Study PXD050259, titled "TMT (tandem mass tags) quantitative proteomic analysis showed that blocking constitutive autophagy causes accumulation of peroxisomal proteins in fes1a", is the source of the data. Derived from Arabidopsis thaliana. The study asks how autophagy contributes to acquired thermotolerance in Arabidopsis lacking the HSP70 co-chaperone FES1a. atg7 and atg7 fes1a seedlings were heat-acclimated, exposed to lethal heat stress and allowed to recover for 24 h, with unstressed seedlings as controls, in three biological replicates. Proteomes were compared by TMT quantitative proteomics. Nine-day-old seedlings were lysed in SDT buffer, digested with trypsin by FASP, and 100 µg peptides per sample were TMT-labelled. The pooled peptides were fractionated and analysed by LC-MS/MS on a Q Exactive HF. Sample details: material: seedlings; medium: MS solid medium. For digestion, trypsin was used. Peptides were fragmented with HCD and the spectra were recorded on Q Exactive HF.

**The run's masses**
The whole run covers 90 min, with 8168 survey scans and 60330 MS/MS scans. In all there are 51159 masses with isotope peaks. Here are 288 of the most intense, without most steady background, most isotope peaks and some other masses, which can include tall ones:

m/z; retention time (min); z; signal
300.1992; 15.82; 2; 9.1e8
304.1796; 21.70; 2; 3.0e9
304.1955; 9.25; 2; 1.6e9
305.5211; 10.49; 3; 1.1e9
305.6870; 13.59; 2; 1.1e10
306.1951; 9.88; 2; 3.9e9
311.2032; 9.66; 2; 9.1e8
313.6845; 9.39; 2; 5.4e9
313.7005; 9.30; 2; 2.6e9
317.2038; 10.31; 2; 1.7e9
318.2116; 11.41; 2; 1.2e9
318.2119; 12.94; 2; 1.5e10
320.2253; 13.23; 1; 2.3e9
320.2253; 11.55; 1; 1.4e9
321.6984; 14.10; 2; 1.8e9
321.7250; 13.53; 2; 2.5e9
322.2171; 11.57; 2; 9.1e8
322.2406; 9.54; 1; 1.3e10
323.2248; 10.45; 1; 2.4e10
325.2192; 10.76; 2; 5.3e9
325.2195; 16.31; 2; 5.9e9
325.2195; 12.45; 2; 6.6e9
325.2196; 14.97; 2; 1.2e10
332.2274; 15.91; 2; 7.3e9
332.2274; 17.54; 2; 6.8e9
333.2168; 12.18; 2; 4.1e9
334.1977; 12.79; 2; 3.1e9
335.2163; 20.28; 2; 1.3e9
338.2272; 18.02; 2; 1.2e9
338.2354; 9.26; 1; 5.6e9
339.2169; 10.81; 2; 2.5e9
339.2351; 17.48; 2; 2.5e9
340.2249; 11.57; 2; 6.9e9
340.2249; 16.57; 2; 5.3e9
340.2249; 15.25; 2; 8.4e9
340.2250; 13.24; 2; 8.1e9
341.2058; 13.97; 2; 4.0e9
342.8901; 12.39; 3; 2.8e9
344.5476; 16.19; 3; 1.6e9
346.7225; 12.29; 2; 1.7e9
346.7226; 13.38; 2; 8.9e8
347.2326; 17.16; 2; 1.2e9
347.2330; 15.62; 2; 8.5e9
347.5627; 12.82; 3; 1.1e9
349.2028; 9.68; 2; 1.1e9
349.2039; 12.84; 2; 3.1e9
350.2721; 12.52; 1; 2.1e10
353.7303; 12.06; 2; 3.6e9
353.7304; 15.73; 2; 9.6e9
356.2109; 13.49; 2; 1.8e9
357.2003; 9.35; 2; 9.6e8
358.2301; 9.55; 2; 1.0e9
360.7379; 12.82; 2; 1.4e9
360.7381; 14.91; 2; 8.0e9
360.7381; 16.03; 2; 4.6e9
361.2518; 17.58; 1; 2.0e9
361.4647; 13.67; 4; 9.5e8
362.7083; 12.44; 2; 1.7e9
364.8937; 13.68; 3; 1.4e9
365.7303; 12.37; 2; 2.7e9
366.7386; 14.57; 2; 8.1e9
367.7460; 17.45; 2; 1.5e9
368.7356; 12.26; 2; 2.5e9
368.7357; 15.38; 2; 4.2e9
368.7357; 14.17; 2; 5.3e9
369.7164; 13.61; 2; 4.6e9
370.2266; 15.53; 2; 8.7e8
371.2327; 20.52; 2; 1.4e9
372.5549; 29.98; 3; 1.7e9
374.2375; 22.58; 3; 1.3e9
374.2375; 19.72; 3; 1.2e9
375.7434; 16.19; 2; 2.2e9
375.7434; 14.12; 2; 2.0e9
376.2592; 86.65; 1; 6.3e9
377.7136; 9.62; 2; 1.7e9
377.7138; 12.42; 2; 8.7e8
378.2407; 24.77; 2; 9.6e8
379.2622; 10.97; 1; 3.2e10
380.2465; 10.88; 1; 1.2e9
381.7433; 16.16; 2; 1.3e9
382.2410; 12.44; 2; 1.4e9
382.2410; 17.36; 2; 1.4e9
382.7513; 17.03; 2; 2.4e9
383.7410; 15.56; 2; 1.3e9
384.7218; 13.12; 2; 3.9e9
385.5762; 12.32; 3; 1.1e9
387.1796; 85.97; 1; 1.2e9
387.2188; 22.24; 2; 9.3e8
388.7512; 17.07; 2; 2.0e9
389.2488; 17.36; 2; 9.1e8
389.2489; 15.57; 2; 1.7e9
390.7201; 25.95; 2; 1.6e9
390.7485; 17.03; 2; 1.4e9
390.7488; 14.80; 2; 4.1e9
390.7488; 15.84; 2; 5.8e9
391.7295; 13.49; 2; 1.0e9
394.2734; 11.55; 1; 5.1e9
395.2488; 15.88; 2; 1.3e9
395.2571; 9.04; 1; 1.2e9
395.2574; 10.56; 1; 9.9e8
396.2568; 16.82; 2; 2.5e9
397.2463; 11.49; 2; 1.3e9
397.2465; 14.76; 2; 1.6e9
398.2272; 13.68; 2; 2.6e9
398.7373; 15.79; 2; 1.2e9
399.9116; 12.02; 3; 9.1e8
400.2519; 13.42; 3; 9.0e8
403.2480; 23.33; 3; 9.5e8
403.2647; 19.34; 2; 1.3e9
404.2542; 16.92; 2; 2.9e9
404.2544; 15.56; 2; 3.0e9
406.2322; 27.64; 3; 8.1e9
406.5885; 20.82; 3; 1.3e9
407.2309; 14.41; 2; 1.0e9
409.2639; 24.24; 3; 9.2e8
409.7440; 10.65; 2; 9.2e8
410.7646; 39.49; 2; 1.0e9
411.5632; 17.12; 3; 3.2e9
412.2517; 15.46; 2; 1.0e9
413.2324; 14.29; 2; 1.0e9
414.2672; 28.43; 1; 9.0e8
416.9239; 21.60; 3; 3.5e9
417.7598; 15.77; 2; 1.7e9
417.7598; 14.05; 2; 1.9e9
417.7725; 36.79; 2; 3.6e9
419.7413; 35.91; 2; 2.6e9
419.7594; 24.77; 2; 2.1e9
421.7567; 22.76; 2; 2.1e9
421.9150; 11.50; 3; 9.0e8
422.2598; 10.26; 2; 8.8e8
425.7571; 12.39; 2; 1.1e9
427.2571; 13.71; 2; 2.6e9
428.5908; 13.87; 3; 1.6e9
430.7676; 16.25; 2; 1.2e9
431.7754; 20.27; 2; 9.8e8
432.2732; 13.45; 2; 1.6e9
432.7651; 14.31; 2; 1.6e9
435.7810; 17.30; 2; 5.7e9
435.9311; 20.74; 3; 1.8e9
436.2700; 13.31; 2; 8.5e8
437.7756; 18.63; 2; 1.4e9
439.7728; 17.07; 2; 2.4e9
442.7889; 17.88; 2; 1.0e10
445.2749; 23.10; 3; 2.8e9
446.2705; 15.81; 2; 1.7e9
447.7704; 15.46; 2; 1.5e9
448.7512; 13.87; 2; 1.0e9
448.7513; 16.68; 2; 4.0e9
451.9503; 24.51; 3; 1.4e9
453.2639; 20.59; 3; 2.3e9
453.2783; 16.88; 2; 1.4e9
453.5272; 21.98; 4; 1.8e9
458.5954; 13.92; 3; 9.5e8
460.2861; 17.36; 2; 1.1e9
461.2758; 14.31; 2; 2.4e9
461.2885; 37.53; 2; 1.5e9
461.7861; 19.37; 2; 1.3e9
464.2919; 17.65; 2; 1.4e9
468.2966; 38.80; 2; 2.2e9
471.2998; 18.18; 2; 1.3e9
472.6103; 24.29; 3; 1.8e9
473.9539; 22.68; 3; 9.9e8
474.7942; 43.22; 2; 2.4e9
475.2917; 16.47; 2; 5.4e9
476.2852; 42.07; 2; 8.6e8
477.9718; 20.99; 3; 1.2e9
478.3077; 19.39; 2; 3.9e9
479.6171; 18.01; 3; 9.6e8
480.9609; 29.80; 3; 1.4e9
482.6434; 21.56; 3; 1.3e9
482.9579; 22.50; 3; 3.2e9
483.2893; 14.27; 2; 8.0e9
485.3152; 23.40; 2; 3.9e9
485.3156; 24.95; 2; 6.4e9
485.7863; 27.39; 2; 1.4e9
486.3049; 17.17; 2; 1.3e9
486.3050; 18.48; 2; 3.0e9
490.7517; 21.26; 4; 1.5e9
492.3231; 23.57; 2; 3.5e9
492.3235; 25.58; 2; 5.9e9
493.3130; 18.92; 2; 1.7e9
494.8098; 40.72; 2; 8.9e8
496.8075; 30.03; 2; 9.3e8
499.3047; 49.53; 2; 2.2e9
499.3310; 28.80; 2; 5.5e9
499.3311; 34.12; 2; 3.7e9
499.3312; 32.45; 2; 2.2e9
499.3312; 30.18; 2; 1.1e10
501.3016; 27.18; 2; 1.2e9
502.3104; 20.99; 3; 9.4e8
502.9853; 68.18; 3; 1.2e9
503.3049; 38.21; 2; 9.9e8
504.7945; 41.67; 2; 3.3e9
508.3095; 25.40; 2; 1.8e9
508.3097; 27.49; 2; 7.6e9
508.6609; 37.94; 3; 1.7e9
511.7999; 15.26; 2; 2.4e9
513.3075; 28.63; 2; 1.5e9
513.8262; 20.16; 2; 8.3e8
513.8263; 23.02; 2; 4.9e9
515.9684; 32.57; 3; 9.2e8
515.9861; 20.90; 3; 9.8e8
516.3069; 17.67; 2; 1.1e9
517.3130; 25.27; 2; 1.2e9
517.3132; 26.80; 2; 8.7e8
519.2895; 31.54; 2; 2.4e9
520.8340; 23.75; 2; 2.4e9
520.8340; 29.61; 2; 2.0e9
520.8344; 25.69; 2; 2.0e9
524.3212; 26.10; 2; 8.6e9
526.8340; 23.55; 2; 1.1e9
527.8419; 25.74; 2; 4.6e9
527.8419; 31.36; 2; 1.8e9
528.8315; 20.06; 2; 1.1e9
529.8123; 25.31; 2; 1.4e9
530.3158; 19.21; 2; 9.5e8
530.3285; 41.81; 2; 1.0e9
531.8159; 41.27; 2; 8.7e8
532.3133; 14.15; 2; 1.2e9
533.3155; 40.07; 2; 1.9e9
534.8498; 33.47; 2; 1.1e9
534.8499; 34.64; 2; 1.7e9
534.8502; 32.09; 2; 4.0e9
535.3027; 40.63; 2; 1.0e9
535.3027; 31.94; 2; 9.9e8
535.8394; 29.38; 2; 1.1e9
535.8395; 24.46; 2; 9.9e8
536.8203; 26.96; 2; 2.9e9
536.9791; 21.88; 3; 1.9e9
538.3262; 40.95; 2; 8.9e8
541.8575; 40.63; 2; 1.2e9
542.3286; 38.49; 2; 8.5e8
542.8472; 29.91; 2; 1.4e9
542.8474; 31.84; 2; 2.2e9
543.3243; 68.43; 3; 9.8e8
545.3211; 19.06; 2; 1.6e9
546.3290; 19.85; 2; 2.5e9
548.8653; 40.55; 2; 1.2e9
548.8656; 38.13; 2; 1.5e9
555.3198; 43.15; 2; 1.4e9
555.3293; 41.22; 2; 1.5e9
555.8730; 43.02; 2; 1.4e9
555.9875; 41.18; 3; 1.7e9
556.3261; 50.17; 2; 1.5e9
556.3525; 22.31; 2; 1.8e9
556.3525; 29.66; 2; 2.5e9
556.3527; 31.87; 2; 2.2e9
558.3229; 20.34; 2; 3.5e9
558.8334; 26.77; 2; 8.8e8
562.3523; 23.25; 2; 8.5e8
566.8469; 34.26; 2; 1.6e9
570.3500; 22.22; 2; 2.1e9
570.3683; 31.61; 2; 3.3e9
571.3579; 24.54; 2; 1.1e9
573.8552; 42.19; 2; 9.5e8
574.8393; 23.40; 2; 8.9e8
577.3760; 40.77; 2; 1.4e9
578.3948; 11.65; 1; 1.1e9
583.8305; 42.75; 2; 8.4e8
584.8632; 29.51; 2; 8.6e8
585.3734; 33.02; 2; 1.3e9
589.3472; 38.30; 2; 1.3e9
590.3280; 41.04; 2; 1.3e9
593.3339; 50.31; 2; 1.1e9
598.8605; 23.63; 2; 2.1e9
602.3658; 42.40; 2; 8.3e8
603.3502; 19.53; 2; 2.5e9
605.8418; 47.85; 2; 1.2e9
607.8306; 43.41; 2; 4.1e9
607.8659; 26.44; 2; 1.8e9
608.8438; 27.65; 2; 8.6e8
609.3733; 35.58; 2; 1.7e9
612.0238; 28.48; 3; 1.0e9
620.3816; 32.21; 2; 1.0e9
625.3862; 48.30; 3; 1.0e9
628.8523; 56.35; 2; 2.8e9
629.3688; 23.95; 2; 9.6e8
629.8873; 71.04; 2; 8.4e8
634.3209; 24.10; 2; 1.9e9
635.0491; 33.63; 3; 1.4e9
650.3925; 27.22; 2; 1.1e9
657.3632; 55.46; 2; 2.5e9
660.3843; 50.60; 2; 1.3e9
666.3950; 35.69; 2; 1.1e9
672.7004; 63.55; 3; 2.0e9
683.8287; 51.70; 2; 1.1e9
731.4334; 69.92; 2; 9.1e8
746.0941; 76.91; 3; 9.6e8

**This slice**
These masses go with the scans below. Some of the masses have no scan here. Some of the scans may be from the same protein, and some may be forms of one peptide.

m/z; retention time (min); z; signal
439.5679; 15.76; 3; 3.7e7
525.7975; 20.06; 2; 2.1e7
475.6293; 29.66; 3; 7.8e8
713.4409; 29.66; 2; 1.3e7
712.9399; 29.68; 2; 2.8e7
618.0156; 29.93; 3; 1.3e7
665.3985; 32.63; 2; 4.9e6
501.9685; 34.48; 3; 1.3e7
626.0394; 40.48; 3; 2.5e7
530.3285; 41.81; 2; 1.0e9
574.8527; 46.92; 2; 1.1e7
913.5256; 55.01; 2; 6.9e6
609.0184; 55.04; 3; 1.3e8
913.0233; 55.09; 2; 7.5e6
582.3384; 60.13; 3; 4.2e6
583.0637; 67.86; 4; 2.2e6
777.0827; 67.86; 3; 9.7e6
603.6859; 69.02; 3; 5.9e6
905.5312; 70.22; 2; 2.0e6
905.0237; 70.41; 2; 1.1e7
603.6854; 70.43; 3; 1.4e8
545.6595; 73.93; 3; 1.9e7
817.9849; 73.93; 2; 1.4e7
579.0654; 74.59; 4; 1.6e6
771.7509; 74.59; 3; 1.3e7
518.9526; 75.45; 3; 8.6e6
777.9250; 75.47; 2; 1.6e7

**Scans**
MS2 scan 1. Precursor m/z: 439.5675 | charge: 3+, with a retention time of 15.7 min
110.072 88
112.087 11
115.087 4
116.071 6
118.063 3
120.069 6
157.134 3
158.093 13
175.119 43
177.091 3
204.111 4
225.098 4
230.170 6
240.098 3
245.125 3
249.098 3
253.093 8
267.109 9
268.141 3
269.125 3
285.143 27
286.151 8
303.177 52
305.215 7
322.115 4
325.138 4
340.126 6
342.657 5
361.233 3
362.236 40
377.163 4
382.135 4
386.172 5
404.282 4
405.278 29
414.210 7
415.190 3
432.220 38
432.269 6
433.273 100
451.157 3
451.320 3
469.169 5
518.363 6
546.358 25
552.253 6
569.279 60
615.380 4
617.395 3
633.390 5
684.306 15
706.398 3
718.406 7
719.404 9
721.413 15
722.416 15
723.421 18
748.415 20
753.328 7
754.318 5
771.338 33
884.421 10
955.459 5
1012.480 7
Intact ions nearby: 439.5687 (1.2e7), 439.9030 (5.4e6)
What each peak is: 110.072 (immonium H) | 112.087 (immonium R-17) | 158.093 (y1-17) | 175.119 (y1) | 225.098 (int DH-28) | 249.098 (int HE-18) | 253.093 (int DH) | 267.109 (int HE) | 285.143 (y4^2) | 286.151 (y2-17) | 303.177 (y2) | 305.215 (cleaved tag) | 322.115 (int SDH-18) | 340.126 (int SDH) | 342.657 (y5^2) | 362.236 (b1) | 382.135 (int DHE) | 386.172 (y6^2) | 405.278 (a2) | 414.210 (y3-18) | 415.190 (y3-17) | 432.220 (y3) | 433.273 (b2) | 469.169 (int SDHE) | 518.363 (a3) | 546.358 (b3) | 552.253 (y4-17) | 569.279 (y4) | 615.380 (b4-18) | 633.390 (b4) | 684.306 (y5) | 748.415 (b5) | 753.328 (y6-18) | 754.318 (y6-17) | 771.338 (y6) | 884.421 (y7) | 955.459 (y8)
Sequences that fit:
* [+304.2071]-GALSDHEQR - 99%

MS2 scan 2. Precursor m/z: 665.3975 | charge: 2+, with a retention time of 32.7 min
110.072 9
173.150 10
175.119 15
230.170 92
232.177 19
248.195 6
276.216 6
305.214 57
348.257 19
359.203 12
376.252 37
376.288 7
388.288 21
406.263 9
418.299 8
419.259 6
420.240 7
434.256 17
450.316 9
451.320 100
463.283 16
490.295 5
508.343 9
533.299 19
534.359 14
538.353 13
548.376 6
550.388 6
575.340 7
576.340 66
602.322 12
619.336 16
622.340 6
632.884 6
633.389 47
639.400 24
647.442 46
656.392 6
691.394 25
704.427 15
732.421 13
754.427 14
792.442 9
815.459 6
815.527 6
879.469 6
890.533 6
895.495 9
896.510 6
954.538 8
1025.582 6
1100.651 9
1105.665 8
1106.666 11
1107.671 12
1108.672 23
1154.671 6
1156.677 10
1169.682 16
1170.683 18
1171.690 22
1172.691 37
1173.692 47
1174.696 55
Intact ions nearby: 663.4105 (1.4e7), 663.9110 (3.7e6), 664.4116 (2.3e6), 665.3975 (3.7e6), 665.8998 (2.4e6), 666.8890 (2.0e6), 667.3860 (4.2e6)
What each peak is: 305.214 (cleaved tag) | 348.257 (a1) | 376.252 (b1) | 434.256 (y5^2) | 451.320 (y1) | 463.283 (b2) | 538.353 (y2) | 548.376 (a3) | 639.400 (y3) | 656.392 (parent-18^2) | 691.394 (b4) | 754.427 (y4) | 792.442 (b5) | 879.469 (b6) | 954.538 (y6)
Sequences that fit:
* [+304.2071]-ASIDTSK[+304.2071] - 99%

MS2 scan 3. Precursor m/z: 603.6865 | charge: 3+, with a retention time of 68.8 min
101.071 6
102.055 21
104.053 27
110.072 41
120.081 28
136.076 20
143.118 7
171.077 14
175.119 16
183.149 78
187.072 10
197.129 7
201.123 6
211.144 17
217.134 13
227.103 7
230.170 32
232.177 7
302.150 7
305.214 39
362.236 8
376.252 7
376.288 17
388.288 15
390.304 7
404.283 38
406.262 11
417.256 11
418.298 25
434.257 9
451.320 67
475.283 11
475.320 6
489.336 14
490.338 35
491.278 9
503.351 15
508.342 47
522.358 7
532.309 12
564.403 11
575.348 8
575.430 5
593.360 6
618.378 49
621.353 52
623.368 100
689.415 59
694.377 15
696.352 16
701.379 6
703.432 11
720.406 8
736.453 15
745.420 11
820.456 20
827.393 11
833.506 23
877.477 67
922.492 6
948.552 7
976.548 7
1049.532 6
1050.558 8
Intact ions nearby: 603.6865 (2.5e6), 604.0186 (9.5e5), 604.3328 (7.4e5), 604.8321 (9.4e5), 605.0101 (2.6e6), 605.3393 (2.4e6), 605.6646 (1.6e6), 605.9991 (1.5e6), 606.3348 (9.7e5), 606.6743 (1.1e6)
What each peak is: 104.053 (immonium M) | 183.149 (int PI-28) | 187.072 (int DA) | 197.129 (int VP) | 211.144 (int PI) | 305.214 (cleaved tag) | 376.288 (a1) | 404.283 (b1) | 417.256 (y5^2) | 451.320 (y1) | 503.351 (b2) | 508.342 (y2) | 618.378 (b3) | 623.368 (y3) | 689.415 (b4) | 694.377 (y11-18^2) | 736.453 (y4) | 820.456 (b5) | 833.506 (y5) | 877.477 (b6) | 948.552 (a7) | 976.548 (b7)
Sequences that fit:
* [+304.2071]-VVDAMGVPIDGK[+304.2071] - 99%

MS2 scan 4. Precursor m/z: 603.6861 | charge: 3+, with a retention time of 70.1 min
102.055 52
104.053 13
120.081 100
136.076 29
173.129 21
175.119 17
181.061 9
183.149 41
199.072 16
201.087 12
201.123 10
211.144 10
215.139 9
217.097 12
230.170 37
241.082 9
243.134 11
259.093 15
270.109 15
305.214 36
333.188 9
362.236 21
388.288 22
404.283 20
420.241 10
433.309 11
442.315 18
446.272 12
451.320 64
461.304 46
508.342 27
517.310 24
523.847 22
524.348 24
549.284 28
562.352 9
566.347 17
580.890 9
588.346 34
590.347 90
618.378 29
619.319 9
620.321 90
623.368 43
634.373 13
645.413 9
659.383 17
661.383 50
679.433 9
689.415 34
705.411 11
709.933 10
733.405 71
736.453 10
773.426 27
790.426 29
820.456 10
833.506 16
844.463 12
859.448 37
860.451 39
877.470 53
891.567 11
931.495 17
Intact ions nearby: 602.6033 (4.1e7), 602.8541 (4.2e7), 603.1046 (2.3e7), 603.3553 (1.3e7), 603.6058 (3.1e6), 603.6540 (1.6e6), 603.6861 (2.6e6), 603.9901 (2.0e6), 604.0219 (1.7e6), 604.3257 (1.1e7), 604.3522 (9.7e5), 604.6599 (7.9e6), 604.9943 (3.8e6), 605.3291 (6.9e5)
Same precursor as scan 3. The peaks in common include that scan's b4, b5, b6, y1, y2, y3, y4 and y5.
What each peak is: 104.053 (immonium M) | 305.214 (cleaved tag) | 404.283 (b1) | 433.309 (y1-18) | 451.320 (y1) | 508.342 (y2) | 618.378 (b3) | 623.368 (y3) | 689.415 (b4) | 736.453 (y4) | 820.456 (b5) | 833.506 (y5) | 877.470 (b6)
Sequences that fit:
* [+304.2071]-VVDAMGVPIDGK[+304.2071] - 99%
Looks chimeric with: [+304.2071]-DEALFSANAAALASR (3+), giving 175.119 (y1) | 333.188 (y3) | 446.272 (y4) | 517.310 (y5) | 549.284 (b2) | 588.346 (y6) | 620.321 (b3) | 659.383 (y7) | 733.405 (b4) | 773.426 (y8) | 844.463 (y9) | 931.495 (y10)

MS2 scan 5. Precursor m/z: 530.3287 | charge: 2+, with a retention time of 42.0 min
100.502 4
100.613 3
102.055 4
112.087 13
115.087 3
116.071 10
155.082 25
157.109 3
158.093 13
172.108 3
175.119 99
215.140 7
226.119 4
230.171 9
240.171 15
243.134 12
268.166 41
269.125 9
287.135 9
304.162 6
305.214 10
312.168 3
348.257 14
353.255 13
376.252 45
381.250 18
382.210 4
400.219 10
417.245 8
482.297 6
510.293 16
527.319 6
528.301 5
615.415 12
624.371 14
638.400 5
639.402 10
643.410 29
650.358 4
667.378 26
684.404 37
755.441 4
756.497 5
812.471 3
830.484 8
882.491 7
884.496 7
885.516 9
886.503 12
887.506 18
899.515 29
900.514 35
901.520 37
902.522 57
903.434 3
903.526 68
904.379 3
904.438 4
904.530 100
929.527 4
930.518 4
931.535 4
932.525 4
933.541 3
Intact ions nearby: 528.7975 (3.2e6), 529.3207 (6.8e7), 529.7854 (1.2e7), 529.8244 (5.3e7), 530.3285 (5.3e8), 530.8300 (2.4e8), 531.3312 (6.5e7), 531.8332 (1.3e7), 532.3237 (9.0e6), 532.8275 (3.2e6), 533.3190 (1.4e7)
What each peak is: 102.055 (immonium E) | 112.087 (immonium R-17) | 157.109 (y1-18) | 158.093 (y1-17) | 175.119 (y1) | 268.166 (int PGI) | 287.135 (y2-17) | 304.162 (y2) | 305.214 (cleaved tag) | 348.257 (a1) | 376.252 (b1) | 381.250 (int PGIL) | 400.219 (y3-17) | 417.245 (y3) | 510.293 (int PGILE) | 615.415 (a4) | 643.410 (b4) | 667.378 (y6-17) | 684.404 (y6) | 756.497 (b5)
Sequences that fit:
* [+304.2071]-APGILER - 85%
* anything else - 15%

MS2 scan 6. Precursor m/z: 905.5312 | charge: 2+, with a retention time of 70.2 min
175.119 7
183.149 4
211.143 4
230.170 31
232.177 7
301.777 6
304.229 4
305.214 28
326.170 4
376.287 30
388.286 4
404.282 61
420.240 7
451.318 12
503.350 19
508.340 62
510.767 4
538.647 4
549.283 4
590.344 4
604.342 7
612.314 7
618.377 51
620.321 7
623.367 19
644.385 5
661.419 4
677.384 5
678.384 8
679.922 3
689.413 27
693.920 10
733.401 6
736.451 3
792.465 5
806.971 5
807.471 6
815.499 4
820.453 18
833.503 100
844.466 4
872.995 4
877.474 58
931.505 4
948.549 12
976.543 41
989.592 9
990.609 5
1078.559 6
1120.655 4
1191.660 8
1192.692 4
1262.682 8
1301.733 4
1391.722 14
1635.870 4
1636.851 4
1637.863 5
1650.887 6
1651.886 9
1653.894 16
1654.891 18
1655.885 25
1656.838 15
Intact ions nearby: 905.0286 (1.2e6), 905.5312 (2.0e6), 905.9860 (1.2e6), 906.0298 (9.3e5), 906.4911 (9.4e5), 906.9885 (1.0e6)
What each peak is: 183.149 (int PI-28) | 211.143 (int PI) | 305.214 (cleaved tag) | 326.170 (int PID) | 376.287 (a1) | 404.282 (b1) | 451.318 (y1) | 503.350 (b2) | 508.340 (y2) | 618.377 (b3) | 623.367 (y3) | 661.419 (a4) | 689.413 (b4) | 736.451 (y4) | 815.499 (y5-18) | 820.453 (b5) | 833.503 (y5) | 877.474 (b6) | 948.549 (a7) | 976.543 (b7) | 989.592 (y7) | 1191.660 (y9)
Sequences that fit:
* [+304.2071]-VVDAMGVPIDGK[+304.2071] picked at isotope +1 - 99%

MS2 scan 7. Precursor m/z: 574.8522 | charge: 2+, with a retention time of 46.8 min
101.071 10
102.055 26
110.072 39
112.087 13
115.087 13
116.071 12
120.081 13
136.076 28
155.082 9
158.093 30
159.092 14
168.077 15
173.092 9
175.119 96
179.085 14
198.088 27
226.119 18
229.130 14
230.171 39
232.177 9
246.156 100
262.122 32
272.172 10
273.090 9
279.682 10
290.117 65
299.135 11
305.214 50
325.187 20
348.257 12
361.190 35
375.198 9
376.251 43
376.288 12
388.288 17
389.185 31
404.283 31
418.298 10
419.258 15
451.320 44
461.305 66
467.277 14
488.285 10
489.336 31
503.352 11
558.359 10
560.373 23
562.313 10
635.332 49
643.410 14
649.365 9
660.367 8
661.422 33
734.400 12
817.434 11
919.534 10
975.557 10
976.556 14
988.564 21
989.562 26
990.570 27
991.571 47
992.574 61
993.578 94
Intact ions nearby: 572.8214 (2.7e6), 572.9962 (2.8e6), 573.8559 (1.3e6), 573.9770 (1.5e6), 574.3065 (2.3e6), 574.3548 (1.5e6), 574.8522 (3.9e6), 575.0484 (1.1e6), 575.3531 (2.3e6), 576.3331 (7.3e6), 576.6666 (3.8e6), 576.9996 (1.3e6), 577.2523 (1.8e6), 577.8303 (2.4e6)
What each peak is: 102.055 (immonium E) | 112.087 (immonium R-17) | 158.093 (y1-17) | 175.119 (y1) | 229.130 (y2-17) | 246.156 (y2) | 305.214 (cleaved tag) | 348.257 (a1) | 375.198 (y3) | 376.251 (b1) | 488.285 (y4) | 489.336 (b2) | 560.373 (b3) | 643.410 (b4-18) | 660.367 (y6) | 661.422 (b4)
Sequences that fit:
* [+304.2071]-ALATIEAR - 99%

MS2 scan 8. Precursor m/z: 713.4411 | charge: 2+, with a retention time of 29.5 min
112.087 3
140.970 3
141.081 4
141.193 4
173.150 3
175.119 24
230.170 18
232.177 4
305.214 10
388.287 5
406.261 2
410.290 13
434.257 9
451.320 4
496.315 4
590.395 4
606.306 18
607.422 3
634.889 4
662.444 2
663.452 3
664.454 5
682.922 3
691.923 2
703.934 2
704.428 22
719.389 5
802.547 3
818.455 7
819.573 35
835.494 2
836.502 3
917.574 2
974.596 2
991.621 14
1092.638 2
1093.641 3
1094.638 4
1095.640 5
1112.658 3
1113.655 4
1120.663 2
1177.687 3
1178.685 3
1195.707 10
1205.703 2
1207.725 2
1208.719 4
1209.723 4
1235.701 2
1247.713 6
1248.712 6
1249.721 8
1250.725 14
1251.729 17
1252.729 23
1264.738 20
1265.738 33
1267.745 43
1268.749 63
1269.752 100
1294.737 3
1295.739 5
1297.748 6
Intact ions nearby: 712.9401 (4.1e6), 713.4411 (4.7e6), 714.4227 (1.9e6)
What each peak is: 112.087 (immonium R-17) | 175.119 (y1) | 305.214 (cleaved tag) | 406.261 (a1) | 410.290 (y4^2) | 434.257 (b1) | 496.315 (y6^2) | 590.395 (y2-17) | 606.306 (b3) | 607.422 (y2) | 703.934 (parent-18^2) | 704.428 (parent-17^2) | 719.389 (b4) | 802.547 (y4-17) | 818.455 (b5) | 819.573 (y4) | 917.574 (y5-17) | 974.596 (y6-17) | 991.621 (y6)
Sequences that fit:
* [+304.2071]-EGDLVK[+304.2071]R picked at isotope +1 - 95%

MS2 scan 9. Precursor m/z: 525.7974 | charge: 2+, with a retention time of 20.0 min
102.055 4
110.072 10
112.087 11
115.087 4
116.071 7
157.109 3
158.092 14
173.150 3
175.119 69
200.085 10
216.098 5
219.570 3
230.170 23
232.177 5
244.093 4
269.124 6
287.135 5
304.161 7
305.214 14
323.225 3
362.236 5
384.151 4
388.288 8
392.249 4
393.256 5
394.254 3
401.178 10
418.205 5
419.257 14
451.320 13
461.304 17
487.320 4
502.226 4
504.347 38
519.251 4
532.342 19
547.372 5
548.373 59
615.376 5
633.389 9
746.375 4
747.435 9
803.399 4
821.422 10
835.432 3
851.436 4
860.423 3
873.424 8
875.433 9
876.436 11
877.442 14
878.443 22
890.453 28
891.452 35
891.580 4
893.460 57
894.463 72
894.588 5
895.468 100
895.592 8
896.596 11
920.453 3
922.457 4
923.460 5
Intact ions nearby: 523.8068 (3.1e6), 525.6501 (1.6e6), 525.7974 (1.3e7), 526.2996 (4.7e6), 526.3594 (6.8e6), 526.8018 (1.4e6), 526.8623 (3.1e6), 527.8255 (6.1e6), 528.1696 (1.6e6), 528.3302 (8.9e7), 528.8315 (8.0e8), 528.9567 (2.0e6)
What each peak is: 102.055 (immonium E) | 112.087 (immonium R-17) | 157.109 (y1-18) | 158.092 (y1-17) | 175.119 (y1) | 287.135 (y2-17) | 304.161 (y2) | 305.214 (cleaved tag) | 362.236 (b1) | 401.178 (y3-17) | 418.205 (y3) | 419.257 (b2) | 502.226 (y4-17) | 504.347 (a3) | 519.251 (y4) | 532.342 (b3) | 615.376 (b4-18) | 633.389 (b4) | 747.435 (b5)
Sequences that fit:
* [+304.2071]-GGLTNER - 99%

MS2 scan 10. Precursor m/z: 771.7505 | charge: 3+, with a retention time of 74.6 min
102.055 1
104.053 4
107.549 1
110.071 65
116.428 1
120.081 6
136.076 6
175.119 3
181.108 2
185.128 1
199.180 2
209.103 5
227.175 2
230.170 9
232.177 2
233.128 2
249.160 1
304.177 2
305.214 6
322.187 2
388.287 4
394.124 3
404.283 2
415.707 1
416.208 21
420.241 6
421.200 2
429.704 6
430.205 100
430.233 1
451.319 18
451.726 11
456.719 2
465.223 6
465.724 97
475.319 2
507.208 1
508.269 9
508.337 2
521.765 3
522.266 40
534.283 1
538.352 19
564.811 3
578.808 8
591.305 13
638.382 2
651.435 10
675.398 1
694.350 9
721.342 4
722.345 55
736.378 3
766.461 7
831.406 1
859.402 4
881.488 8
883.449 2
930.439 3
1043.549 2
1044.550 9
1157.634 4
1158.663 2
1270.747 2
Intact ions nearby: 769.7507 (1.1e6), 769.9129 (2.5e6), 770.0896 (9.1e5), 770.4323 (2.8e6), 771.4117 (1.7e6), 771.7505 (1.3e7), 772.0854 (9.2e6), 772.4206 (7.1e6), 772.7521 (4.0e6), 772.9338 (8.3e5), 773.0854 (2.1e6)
What each peak is: 104.053 (immonium M) | 110.071 (immonium H) | 136.076 (immonium Y) | 181.108 (int HA-28) | 185.128 (int AL) | 199.180 (int LI-28) | 209.103 (int HA) | 227.175 (int LI) | 305.214 (cleaved tag) | 322.187 (int HAL) | 394.124 (int YDD) | 420.241 (b1) | 421.200 (b5-18^2) | 430.205 (b5^2) | 451.319 (y1) | 456.719 (b6-18^2) | 465.724 (b6^2) | 507.208 (int IYDD) | 522.266 (b7^2) | 534.283 (b2) | 538.352 (y2) | 578.808 (b8^2) | 591.305 (b3) | 651.435 (y3) | 694.350 (a4) | 722.345 (b4) | 766.461 (y4) | 831.406 (a5) | 859.402 (b5) | 881.488 (y5) | 930.439 (b6) | 1044.550 (y6) | 1157.634 (y7)
Sequences that fit:
* [+304.2071]-DNGMHALIIYDDLSK[+304.2071] - 99%

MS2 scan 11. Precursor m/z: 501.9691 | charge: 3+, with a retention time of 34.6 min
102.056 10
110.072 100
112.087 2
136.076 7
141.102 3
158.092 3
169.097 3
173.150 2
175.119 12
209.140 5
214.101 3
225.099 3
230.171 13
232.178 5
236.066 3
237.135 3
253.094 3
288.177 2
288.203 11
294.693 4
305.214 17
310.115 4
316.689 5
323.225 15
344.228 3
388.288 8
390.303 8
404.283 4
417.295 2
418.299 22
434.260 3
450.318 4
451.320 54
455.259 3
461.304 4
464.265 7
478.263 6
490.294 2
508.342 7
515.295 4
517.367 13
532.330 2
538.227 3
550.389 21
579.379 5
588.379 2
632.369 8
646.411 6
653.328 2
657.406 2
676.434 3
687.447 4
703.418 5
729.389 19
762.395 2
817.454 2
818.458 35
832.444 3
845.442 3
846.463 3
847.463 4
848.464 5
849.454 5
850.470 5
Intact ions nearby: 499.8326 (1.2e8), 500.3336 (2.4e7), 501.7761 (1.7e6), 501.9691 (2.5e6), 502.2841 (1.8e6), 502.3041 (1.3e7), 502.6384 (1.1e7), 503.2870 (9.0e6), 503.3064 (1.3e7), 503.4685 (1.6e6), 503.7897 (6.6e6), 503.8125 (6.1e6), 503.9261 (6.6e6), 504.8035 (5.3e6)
What each peak is: 112.087 (immonium R-17) | 158.092 (b3^2) | 305.214 (cleaved tag) | 451.320 (y1) | 508.342 (y2) | 515.295 (b5) | 579.379 (y3) | 676.434 (y4) | 729.389 (b7)
Sequences that fit:
* RTGSIVDVPAGK[+304.2071] - 99%

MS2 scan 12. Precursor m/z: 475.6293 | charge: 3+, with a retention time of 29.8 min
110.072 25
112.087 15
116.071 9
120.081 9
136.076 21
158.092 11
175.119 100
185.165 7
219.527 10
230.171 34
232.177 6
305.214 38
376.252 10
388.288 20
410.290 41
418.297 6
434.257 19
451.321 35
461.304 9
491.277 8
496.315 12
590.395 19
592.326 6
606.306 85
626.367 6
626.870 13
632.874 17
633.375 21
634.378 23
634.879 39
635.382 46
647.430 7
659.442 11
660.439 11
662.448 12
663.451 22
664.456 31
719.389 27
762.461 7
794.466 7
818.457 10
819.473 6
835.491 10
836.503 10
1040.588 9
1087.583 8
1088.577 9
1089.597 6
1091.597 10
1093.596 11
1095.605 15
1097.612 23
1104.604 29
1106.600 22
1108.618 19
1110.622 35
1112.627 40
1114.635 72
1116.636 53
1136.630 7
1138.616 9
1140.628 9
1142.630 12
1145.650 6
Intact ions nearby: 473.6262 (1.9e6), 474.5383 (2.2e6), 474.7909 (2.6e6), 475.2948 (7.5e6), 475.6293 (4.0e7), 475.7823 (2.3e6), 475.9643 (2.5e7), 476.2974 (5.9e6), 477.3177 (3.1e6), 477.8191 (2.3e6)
What each peak is: 112.087 (immonium R-17) | 158.092 (y1-17) | 175.119 (y1) | 305.214 (cleaved tag) | 410.290 (y4^2) | 434.257 (b1) | 491.277 (b2) | 496.315 (y6^2) | 590.395 (y2-17) | 606.306 (b3) | 719.389 (b4) | 818.457 (b5)
Sequences that fit:
* [+304.2071]-EGDLVK[+304.2071]R - 95%

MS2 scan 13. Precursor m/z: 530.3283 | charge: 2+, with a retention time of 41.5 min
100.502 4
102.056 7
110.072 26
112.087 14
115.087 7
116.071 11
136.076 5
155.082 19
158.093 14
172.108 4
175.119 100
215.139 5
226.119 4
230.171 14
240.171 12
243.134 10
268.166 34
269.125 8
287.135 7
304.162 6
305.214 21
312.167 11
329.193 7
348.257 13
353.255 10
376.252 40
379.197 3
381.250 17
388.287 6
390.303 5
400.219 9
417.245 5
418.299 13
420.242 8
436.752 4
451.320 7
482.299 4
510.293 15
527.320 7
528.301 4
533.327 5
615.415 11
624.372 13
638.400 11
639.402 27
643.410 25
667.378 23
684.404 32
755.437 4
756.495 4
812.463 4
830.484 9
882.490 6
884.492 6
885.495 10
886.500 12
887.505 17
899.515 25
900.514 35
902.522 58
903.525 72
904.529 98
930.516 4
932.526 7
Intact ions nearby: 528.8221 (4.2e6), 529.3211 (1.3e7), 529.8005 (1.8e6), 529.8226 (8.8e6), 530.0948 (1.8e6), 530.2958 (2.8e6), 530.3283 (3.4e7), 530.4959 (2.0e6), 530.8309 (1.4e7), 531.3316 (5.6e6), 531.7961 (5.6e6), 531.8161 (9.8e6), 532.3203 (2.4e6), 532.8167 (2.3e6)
The same precursor as scan 5. Recurring here: that scan's b1, b4, b5, y1, y2, y3 and y6.
What each peak is: 102.056 (immonium E) | 112.087 (immonium R-17) | 158.093 (y1-17) | 175.119 (y1) | 268.166 (int PGI) | 287.135 (y2-17) | 304.162 (y2) | 305.214 (cleaved tag) | 348.257 (a1) | 376.252 (b1) | 381.250 (int PGIL) | 400.219 (y3-17) | 417.245 (y3) | 510.293 (int PGILE) | 615.415 (a4) | 643.410 (b4) | 667.378 (y6-17) | 684.404 (y6) | 756.495 (b5)
Sequences that fit:
* [+304.2071]-APGILER - 85%
* anything else - 15%

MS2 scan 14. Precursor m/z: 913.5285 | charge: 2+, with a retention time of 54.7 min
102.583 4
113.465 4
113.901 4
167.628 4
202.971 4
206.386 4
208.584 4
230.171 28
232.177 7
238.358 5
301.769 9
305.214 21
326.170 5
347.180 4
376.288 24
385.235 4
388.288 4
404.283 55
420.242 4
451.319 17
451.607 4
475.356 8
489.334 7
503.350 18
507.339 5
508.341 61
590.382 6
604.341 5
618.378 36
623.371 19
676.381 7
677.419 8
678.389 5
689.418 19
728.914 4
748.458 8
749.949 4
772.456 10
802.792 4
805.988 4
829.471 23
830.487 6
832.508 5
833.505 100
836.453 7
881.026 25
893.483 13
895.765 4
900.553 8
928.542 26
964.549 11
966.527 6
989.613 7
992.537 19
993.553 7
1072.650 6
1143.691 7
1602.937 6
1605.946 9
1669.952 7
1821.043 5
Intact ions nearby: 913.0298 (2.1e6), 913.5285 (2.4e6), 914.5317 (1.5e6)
What each peak is: 305.214 (cleaved tag) | 326.170 (int PID) | 376.288 (a1) | 404.283 (b1) | 451.319 (y1) | 475.356 (a2) | 503.350 (b2) | 508.341 (y2) | 590.382 (a3) | 604.341 (y9^2) | 618.378 (b3) | 623.371 (y3) | 689.418 (b4) | 772.456 (b5-64) | 829.471 (b6-64) | 833.505 (y5) | 836.453 (b5) | 881.026 (parent-64^2) | 893.483 (b6) | 928.542 (b7-64) | 964.549 (a7) | 989.613 (y7) | 992.537 (b7)
Sequences that fit:
* [+304.2071]-VVDAM[+15.9949]GVPIDGK[+304.2071] picked at isotope +1 - 99%

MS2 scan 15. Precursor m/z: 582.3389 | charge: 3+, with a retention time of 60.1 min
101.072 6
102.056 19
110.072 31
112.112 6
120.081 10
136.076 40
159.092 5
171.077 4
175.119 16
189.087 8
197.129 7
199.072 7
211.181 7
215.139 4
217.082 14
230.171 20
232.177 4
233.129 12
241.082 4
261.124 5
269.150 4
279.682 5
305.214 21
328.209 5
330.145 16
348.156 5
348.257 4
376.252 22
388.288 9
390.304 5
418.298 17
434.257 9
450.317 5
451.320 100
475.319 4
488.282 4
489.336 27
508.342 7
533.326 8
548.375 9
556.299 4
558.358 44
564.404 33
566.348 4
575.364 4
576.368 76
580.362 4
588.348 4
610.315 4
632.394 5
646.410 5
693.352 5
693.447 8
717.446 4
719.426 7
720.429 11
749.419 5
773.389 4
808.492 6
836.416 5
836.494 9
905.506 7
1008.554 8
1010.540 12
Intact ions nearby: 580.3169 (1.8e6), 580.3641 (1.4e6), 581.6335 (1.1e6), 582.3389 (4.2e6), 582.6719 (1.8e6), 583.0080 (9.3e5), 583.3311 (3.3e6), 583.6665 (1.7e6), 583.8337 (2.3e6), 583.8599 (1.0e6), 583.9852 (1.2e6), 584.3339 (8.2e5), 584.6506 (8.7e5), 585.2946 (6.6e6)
What each peak is: 102.056 (immonium E) | 136.076 (immonium Y) | 189.087 (int SE-28) | 199.072 (int SE-18) | 217.082 (int SE) | 233.129 (int PY-28) | 261.124 (int PY) | 305.214 (cleaved tag) | 330.145 (int SPY-18) | 348.156 (int SPY) | 348.257 (a1) | 376.252 (b1) | 451.320 (y1) | 489.336 (b2) | 548.375 (a3) | 558.358 (b3-18) | 564.404 (y2) | 576.368 (b3) | 693.447 (y3) | 905.506 (b6-18)
Sequences that fit:
* [+304.2071]-ALSPYSEELK[+304.2071] - 99%

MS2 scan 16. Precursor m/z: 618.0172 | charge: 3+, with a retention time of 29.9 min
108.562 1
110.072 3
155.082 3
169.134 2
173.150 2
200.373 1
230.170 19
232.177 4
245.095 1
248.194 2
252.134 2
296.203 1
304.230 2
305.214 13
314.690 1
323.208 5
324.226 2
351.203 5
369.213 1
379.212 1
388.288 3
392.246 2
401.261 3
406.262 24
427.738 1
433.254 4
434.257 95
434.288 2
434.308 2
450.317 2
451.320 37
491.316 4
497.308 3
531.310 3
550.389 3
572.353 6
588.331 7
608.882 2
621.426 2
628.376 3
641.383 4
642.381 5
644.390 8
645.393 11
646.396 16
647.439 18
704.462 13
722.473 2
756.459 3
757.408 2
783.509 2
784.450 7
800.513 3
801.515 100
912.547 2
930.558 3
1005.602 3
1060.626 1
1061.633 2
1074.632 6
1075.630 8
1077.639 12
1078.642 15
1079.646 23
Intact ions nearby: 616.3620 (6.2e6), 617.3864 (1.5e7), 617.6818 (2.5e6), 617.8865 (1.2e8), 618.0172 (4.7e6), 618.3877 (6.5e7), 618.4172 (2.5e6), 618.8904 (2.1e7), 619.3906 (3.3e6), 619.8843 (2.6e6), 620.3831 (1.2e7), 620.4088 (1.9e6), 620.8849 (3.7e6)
What each peak is: 110.072 (immonium H) | 305.214 (cleaved tag) | 314.690 (b3^2) | 379.212 (b4^2) | 392.246 (b1) | 427.738 (b5^2) | 434.288 (y1-17) | 451.320 (y1) | 491.316 (b2) | 621.426 (y3) | 628.376 (b3) | 704.462 (y4-18) | 722.473 (y4)
Sequences that fit:
* [+304.2071]-SVHEPM[+15.9949]QTGLK[+304.2071] picked at isotope +1 - 90%

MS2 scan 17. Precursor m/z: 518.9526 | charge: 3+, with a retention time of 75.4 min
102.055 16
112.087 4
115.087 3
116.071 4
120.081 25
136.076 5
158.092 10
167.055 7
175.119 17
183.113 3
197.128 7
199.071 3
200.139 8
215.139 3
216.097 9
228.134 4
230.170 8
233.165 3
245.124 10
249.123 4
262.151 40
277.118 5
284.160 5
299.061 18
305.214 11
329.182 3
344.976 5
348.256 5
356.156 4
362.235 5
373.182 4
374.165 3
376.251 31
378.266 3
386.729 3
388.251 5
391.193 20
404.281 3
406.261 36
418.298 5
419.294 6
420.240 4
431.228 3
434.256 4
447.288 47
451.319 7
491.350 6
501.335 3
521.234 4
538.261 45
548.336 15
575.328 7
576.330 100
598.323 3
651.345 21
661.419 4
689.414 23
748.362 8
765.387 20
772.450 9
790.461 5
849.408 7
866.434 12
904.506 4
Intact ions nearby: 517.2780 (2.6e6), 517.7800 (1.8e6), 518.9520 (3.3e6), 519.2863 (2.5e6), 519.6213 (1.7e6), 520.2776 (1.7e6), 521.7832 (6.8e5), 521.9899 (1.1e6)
What each peak is: 102.055 (immonium E) | 112.087 (immonium R-17) | 120.081 (immonium F) | 158.092 (y1-17) | 175.119 (y1) | 197.128 (int LT-18) | 200.139 (int NL-28) | 215.139 (int LT) | 216.097 (int TN) | 228.134 (int NL) | 245.124 (y2-17) | 249.123 (int FE-28) | 262.151 (y2) | 277.118 (int FE) | 305.214 (cleaved tag) | 329.182 (int LTN) | 348.256 (a1) | 373.182 (y3-18) | 374.165 (y3-17) | 376.251 (b1) | 391.193 (y3) | 419.294 (a2) | 447.288 (b2) | 521.234 (y4-17) | 538.261 (y4) | 548.336 (a3) | 576.330 (b3) | 651.345 (y5) | 661.419 (a4) | 689.414 (b4) | 748.362 (y6-17) | 765.387 (y6) | 772.450 (b5-18) | 790.461 (b5) | 849.408 (y7-17) | 866.434 (y7) | 904.506 (b6)
Sequences that fit:
* [+304.2071]-AAELTNLFESR - 99%

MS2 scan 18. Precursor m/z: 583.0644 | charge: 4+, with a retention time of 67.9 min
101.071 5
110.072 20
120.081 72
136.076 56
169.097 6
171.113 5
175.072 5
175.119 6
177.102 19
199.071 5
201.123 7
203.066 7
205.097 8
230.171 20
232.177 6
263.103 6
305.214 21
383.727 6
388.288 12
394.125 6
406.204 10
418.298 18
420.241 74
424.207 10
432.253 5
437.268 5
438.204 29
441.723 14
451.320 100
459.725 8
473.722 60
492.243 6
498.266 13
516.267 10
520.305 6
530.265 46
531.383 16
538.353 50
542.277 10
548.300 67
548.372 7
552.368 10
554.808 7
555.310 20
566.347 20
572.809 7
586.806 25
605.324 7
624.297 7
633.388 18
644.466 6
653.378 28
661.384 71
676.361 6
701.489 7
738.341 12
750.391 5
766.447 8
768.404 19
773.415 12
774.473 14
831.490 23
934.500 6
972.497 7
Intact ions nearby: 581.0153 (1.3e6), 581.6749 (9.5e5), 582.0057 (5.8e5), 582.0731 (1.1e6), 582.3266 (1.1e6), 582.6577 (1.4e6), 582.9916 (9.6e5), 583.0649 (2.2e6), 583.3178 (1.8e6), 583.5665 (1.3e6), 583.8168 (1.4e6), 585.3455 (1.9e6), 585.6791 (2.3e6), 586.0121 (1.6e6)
Relative to scan 10, the neutral mass is about 16.00 Da heavier. The peaks in common include scan 10's b1, y1 and y2. Shifted by that mass, divided by the ion's charge: scan 10's b4 to 738.341, b5^2 to 438.204, b6^2 to 473.722, b7^2 to 530.265, b8^2 to 586.806.
What each peak is: 110.072 (immonium H) | 136.076 (immonium Y) | 305.214 (cleaved tag) | 394.125 (int YDD) | 420.241 (b1) | 438.204 (b5^2) | 451.320 (y1) | 473.722 (b6^2) | 530.265 (b7^2) | 538.353 (y2) | 586.806 (b8^2) | 738.341 (b4)
Sequences that fit:
* [+304.2071]-DNGM[+15.9949]HALIIYDDLSK[+304.2071] - 98%
Looks chimeric with: [+304.2071]-DQLLGFDSDK[+304.2071] (3+), giving 548.300 (b2) | 566.347 (y2) | 653.378 (y3) | 661.384 (b3) | 768.404 (y4) | 774.473 (b4) | 831.490 (b5) | 972.497 (y6)

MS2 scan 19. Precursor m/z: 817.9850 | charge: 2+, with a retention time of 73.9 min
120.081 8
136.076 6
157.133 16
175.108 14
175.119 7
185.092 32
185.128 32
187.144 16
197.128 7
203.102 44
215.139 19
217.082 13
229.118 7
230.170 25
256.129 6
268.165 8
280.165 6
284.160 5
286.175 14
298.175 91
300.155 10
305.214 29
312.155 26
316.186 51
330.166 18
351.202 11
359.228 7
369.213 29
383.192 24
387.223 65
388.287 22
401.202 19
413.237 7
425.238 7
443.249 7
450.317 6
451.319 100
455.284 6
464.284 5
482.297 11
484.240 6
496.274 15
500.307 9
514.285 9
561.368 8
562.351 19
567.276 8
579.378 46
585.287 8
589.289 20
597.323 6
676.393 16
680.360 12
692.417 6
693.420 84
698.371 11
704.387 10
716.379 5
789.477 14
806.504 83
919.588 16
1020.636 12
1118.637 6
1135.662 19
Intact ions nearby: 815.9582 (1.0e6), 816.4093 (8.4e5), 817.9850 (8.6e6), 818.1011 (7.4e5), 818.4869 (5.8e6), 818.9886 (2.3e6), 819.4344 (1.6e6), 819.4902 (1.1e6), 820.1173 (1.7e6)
What each peak is: 157.133 (int IA-28) | 175.108 (a2) | 185.092 (b2-18) | 185.128 (int IA) | 187.144 (int TI-28) | 197.128 (int TI-18) | 203.102 (b2) | 215.139 (int TI) | 217.082 (int DT) | 229.118 (int ID) | 268.165 (int TIA-18) | 286.175 (int TIA) | 298.175 (b3-18) | 300.155 (int AID) | 305.214 (cleaved tag) | 312.155 (int IDT-18) | 316.186 (b3) | 330.166 (int IDT) | 359.228 (a4) | 369.213 (b4-18) | 387.223 (b4) | 401.202 (int AIDT) | 413.237 (int IAID) | 443.249 (int IDTI) | 451.319 (y1) | 482.297 (b5-18) | 500.307 (b5) | 561.368 (y2-18) | 562.351 (y2-17) | 579.378 (y2) | 597.323 (b6-18) | 676.393 (y3-17) | 693.420 (y3) | 698.371 (b7-18) | 716.379 (b7) | 789.477 (y4-17) | 806.504 (y4) | 919.588 (y5) | 1020.636 (y6) | 1118.637 (y7-17) | 1135.662 (y7)
Sequences that fit:
* TTIAIDTILNQK[+304.2071] - 99%

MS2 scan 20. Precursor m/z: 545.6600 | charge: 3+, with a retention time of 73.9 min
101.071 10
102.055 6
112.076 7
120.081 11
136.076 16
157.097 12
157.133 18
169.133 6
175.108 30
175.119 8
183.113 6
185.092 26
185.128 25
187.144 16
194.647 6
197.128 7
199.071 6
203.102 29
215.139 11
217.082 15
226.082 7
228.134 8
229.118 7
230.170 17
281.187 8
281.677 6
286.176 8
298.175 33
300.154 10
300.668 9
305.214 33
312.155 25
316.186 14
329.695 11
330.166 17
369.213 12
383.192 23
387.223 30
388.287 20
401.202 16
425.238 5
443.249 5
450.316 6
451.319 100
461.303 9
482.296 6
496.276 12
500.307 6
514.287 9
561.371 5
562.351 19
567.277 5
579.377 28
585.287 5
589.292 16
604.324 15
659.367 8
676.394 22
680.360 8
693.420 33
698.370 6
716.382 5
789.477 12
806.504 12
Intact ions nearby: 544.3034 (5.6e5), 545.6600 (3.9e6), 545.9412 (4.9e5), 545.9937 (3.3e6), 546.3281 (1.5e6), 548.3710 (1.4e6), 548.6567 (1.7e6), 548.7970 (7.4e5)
The same neutral mass as scan 19, at another charge and at about the same time. Shared peaks include that scan's b3, b4, b5, b7, y1, y2, y3 and y4.
What each peak is: 101.071 (immonium Q) | 157.133 (int IA-28) | 175.108 (a2) | 185.092 (b2-18) | 185.128 (int IA) | 187.144 (int TI-28) | 197.128 (int TI-18) | 199.071 (int DT-18) | 203.102 (b2) | 215.139 (int TI) | 217.082 (int DT) | 228.134 (int LN) | 229.118 (int ID) | 281.677 (y2-17^2) | 286.176 (int TIA) | 298.175 (b3-18) | 300.154 (int AID) | 305.214 (cleaved tag) | 312.155 (int IDT-18) | 316.186 (b3) | 330.166 (int IDT) | 369.213 (b4-18) | 387.223 (b4) | 401.202 (int AIDT) | 443.249 (int IDTI) | 451.319 (y1) | 482.296 (b5-18) | 500.307 (b5) | 561.371 (y2-18) | 562.351 (y2-17) | 579.377 (y2) | 676.394 (y3-17) | 693.420 (y3) | 698.370 (b7-18) | 716.382 (b7) | 789.477 (y4-17) | 806.504 (y4)
Sequences that fit:
* TTIAIDTILNQK[+304.2071] - 99%

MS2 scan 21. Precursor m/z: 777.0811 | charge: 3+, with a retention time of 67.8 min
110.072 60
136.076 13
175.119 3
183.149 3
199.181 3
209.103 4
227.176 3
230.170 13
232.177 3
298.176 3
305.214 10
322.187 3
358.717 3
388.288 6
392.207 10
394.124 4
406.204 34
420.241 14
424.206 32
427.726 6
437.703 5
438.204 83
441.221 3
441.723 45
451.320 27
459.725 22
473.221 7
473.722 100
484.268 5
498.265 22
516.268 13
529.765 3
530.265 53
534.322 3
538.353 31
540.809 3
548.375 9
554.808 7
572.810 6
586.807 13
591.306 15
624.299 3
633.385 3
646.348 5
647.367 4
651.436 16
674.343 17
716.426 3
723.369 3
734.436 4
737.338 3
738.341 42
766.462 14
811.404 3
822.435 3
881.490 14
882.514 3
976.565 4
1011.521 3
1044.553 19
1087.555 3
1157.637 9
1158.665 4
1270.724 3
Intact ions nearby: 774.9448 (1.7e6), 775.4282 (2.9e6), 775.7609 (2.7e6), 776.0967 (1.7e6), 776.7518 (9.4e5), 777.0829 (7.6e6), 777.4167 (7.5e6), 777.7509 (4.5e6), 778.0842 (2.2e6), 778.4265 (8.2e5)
The same neutral mass as scan 18, in a different charge state and at about the same time. The peaks in common include that scan's b1, b4, b5^2, b6^2, b7^2, b8^2, y1 and y2.
What each peak is: 110.072 (immonium H) | 136.076 (immonium Y) | 199.181 (int LI-28) | 209.103 (int HA) | 227.176 (int LI) | 305.214 (cleaved tag) | 322.187 (int HAL) | 394.124 (int YDD) | 420.241 (b1) | 438.204 (b5^2) | 451.320 (y1) | 473.722 (b6^2) | 530.265 (b7^2) | 538.353 (y2) | 586.807 (b8^2) | 591.306 (b3) | 651.436 (y3) | 674.343 (b4-64) | 738.341 (b4) | 766.462 (y4) | 811.404 (b5-64) | 881.490 (y5) | 1044.553 (y6) | 1157.637 (y7) | 1270.724 (y8)
Sequences that fit:
* [+304.2071]-DNGM[+15.9949]HALIIYDDLSK[+304.2071] - 99%

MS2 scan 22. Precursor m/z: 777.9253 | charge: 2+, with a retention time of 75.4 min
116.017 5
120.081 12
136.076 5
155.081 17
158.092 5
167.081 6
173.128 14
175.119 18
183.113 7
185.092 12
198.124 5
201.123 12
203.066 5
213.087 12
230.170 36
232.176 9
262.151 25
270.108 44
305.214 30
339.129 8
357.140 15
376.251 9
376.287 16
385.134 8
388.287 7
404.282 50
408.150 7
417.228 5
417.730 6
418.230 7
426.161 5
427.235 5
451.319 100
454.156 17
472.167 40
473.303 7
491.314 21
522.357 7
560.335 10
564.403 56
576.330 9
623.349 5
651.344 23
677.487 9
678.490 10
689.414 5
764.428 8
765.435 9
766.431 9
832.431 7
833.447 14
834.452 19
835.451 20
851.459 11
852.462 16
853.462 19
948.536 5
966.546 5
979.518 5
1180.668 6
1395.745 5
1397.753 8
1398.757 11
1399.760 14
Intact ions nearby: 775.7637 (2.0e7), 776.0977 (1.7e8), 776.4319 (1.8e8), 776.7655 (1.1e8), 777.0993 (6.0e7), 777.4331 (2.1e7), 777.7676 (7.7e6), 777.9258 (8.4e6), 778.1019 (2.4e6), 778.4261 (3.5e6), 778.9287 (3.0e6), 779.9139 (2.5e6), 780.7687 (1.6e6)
The same neutral mass as scan 17, in a different charge state and at about the same time. Recurring here: that scan's b1, b3, b4, y1, y2 and y5.
What each peak is: 120.081 (immonium F) | 158.092 (y1-17) | 175.119 (y1) | 262.151 (y2) | 305.214 (cleaved tag) | 376.251 (b1) | 576.330 (b3) | 651.344 (y5) | 689.414 (b4) | 979.518 (y8)
Sequences that fit:
* [+304.2071]-AAELTNLFESR - 90%

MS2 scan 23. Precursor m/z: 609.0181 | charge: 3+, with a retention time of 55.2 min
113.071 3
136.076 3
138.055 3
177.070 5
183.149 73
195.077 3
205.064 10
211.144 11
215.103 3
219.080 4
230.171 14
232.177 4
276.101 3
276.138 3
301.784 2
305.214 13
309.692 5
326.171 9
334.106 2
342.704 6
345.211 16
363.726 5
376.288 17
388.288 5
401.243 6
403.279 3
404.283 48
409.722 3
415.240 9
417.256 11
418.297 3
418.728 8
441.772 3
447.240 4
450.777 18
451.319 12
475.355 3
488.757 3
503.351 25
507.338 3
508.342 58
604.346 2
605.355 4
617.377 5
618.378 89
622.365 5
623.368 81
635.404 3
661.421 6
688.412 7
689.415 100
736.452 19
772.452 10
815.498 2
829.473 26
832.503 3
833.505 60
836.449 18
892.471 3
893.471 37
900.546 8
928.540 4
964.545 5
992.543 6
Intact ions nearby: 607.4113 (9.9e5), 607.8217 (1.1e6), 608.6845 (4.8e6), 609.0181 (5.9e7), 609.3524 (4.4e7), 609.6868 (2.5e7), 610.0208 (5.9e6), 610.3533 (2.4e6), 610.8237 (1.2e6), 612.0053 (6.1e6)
Against scan 3, this peptide measures about 15.99 Da heavier. Recurring here: scan 3's b3, b4, y1, y2, y3, y4, y5 and y5^2. Shifted by that mass: scan 3's b5 to 836.449, b6 to 893.471, b7 to 992.543.
What each peak is: 177.070 (int M[+15.9949]G-28) | 183.149 (int PI-28) | 205.064 (int M[+15.9949]G) | 211.144 (int PI) | 215.103 (int VD) | 219.080 (int AM[+15.9949]) | 276.101 (int AM[+15.9949]G) | 305.214 (cleaved tag) | 326.171 (int PID) | 334.106 (int DAM[+15.9949]) | 376.288 (a1) | 404.283 (b1) | 417.256 (y5^2) | 451.319 (y1) | 475.355 (a2) | 503.351 (b2) | 508.342 (y2) | 605.355 (y3-18) | 618.378 (b3) | 623.368 (y3) | 661.421 (a4) | 689.415 (b4) | 736.452 (y4) | 772.452 (b5-64) | 815.498 (y5-18) | 829.473 (b6-64) | 833.505 (y5) | 836.449 (b5) | 893.471 (b6) | 928.540 (b7-64) | 964.545 (a7) | 992.543 (b7)
Sequences that fit:
* [+304.2071]-VVDAM[+15.9949]GVPIDGK[+304.2071] - 99%

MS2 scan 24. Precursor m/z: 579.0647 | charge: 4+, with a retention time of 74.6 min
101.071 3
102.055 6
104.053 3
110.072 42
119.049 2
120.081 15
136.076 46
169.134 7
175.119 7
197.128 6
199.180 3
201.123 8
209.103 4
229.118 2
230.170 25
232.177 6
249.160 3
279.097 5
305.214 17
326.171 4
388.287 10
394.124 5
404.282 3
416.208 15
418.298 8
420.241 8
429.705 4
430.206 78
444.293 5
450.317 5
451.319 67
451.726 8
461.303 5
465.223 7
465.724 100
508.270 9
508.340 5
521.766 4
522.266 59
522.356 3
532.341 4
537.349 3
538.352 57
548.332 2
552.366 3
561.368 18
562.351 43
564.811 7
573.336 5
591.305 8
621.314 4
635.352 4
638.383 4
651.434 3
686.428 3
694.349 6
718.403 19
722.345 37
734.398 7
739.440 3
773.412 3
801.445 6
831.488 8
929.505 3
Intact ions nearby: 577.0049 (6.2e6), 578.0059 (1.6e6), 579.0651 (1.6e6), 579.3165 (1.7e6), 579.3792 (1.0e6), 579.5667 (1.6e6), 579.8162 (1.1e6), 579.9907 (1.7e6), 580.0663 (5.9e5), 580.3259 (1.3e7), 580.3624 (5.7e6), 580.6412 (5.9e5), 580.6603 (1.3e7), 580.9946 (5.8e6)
The same neutral mass as scan 10, at another charge and at about the same time. Shared peaks include scan 10's b3, b4, b5^2, b6^2, b7^2, y1, y2 and y3.
What each peak is: 104.053 (immonium M) | 110.072 (immonium H) | 136.076 (immonium Y) | 201.123 (int LS) | 209.103 (int HA) | 229.118 (int DL) | 279.097 (int YD) | 305.214 (cleaved tag) | 394.124 (int YDD) | 420.241 (b1) | 430.206 (b5^2) | 451.319 (y1) | 465.724 (b6^2) | 522.266 (b7^2) | 538.352 (y2) | 591.305 (b3) | 635.352 (b9^2) | 651.434 (y3) | 694.349 (a4) | 722.345 (b4)
Sequences that fit:
* [+304.2071]-DNGMHALIIYDDLSK[+304.2071] - 99%

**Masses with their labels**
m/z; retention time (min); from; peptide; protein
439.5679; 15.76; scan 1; [+304.2071]-GALSDHEQR; ATPA
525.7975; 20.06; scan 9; [+304.2071]-GGLTNER; ATPA
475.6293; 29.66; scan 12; [+304.2071]-EGDLVK[+304.2071]R; ATPA
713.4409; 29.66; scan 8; [+304.2071]-EGDLVK[+304.2071]R picked at isotope +1; ATPA
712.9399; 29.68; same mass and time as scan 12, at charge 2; [+304.2071]-EGDLVK[+304.2071]R; ATPA
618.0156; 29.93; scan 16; [+304.2071]-SVHEPM[+15.9949]QTGLK[+304.2071] picked at isotope +1; ATPA
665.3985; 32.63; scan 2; [+304.2071]-ASIDTSK[+304.2071]; NPY5 (or a close relative)
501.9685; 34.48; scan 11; RTGSIVDVPAGK[+304.2071]; ATPA
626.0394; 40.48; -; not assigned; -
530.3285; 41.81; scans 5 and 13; [+304.2071]-APGILER; ATPA
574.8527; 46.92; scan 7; [+304.2071]-ALATIEAR; NPY5
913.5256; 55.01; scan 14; [+304.2071]-VVDAM[+15.9949]GVPIDGK[+304.2071] picked at isotope +1; ATPA
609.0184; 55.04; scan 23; [+304.2071]-VVDAM[+15.9949]GVPIDGK[+304.2071]; ATPA
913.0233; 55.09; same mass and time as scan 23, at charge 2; [+304.2071]-VVDAM[+15.9949]GVPIDGK[+304.2071]; ATPA
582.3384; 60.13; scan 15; [+304.2071]-ALSPYSEELK[+304.2071]; NPY5
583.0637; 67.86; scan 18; [+304.2071]-DNGM[+15.9949]HALIIYDDLSK[+304.2071]; ATPA
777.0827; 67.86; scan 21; [+304.2071]-DNGM[+15.9949]HALIIYDDLSK[+304.2071]; ATPA
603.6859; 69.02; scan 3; [+304.2071]-VVDAMGVPIDGK[+304.2071]; ATPA
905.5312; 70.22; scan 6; [+304.2071]-VVDAMGVPIDGK[+304.2071] picked at isotope +1; ATPA
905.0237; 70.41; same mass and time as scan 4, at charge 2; [+304.2071]-VVDAMGVPIDGK[+304.2071]; ATPA
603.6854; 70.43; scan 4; [+304.2071]-VVDAMGVPIDGK[+304.2071]; ATPA
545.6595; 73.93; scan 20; TTIAIDTILNQK[+304.2071]; ATPA
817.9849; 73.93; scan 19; TTIAIDTILNQK[+304.2071]; ATPA
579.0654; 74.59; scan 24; [+304.2071]-DNGMHALIIYDDLSK[+304.2071]; ATPA
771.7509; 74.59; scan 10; [+304.2071]-DNGMHALIIYDDLSK[+304.2071]; ATPA
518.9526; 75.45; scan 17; [+304.2071]-AAELTNLFESR; ATPA
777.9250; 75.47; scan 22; [+304.2071]-AAELTNLFESR; ATPA

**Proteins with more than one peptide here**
- Scans 1, 3, 4, 5, 6, 8, 9, 10, 11, 12, 13, 14, 16, 17, 18, 19, 20, 21, 22, 23 and 24: 10 peptides of ATP synthase subunit alpha, mitochondrial (ATPA, P92549). These scans cover residues 7-17, 86-103, 109-129, 135-141, 143-153, 178-189, 262-276 and 485-491 of its 507 residues.
- Scans 2, 7 and 15: 3 peptides of Phototropic-responsive NPH3 family protein NPY5 (NPY5, Q0WL52). These scans cover residues 160-169, 182-188 and 231-238 of its 580 residues. 1 of the peptides could also come from a close relative.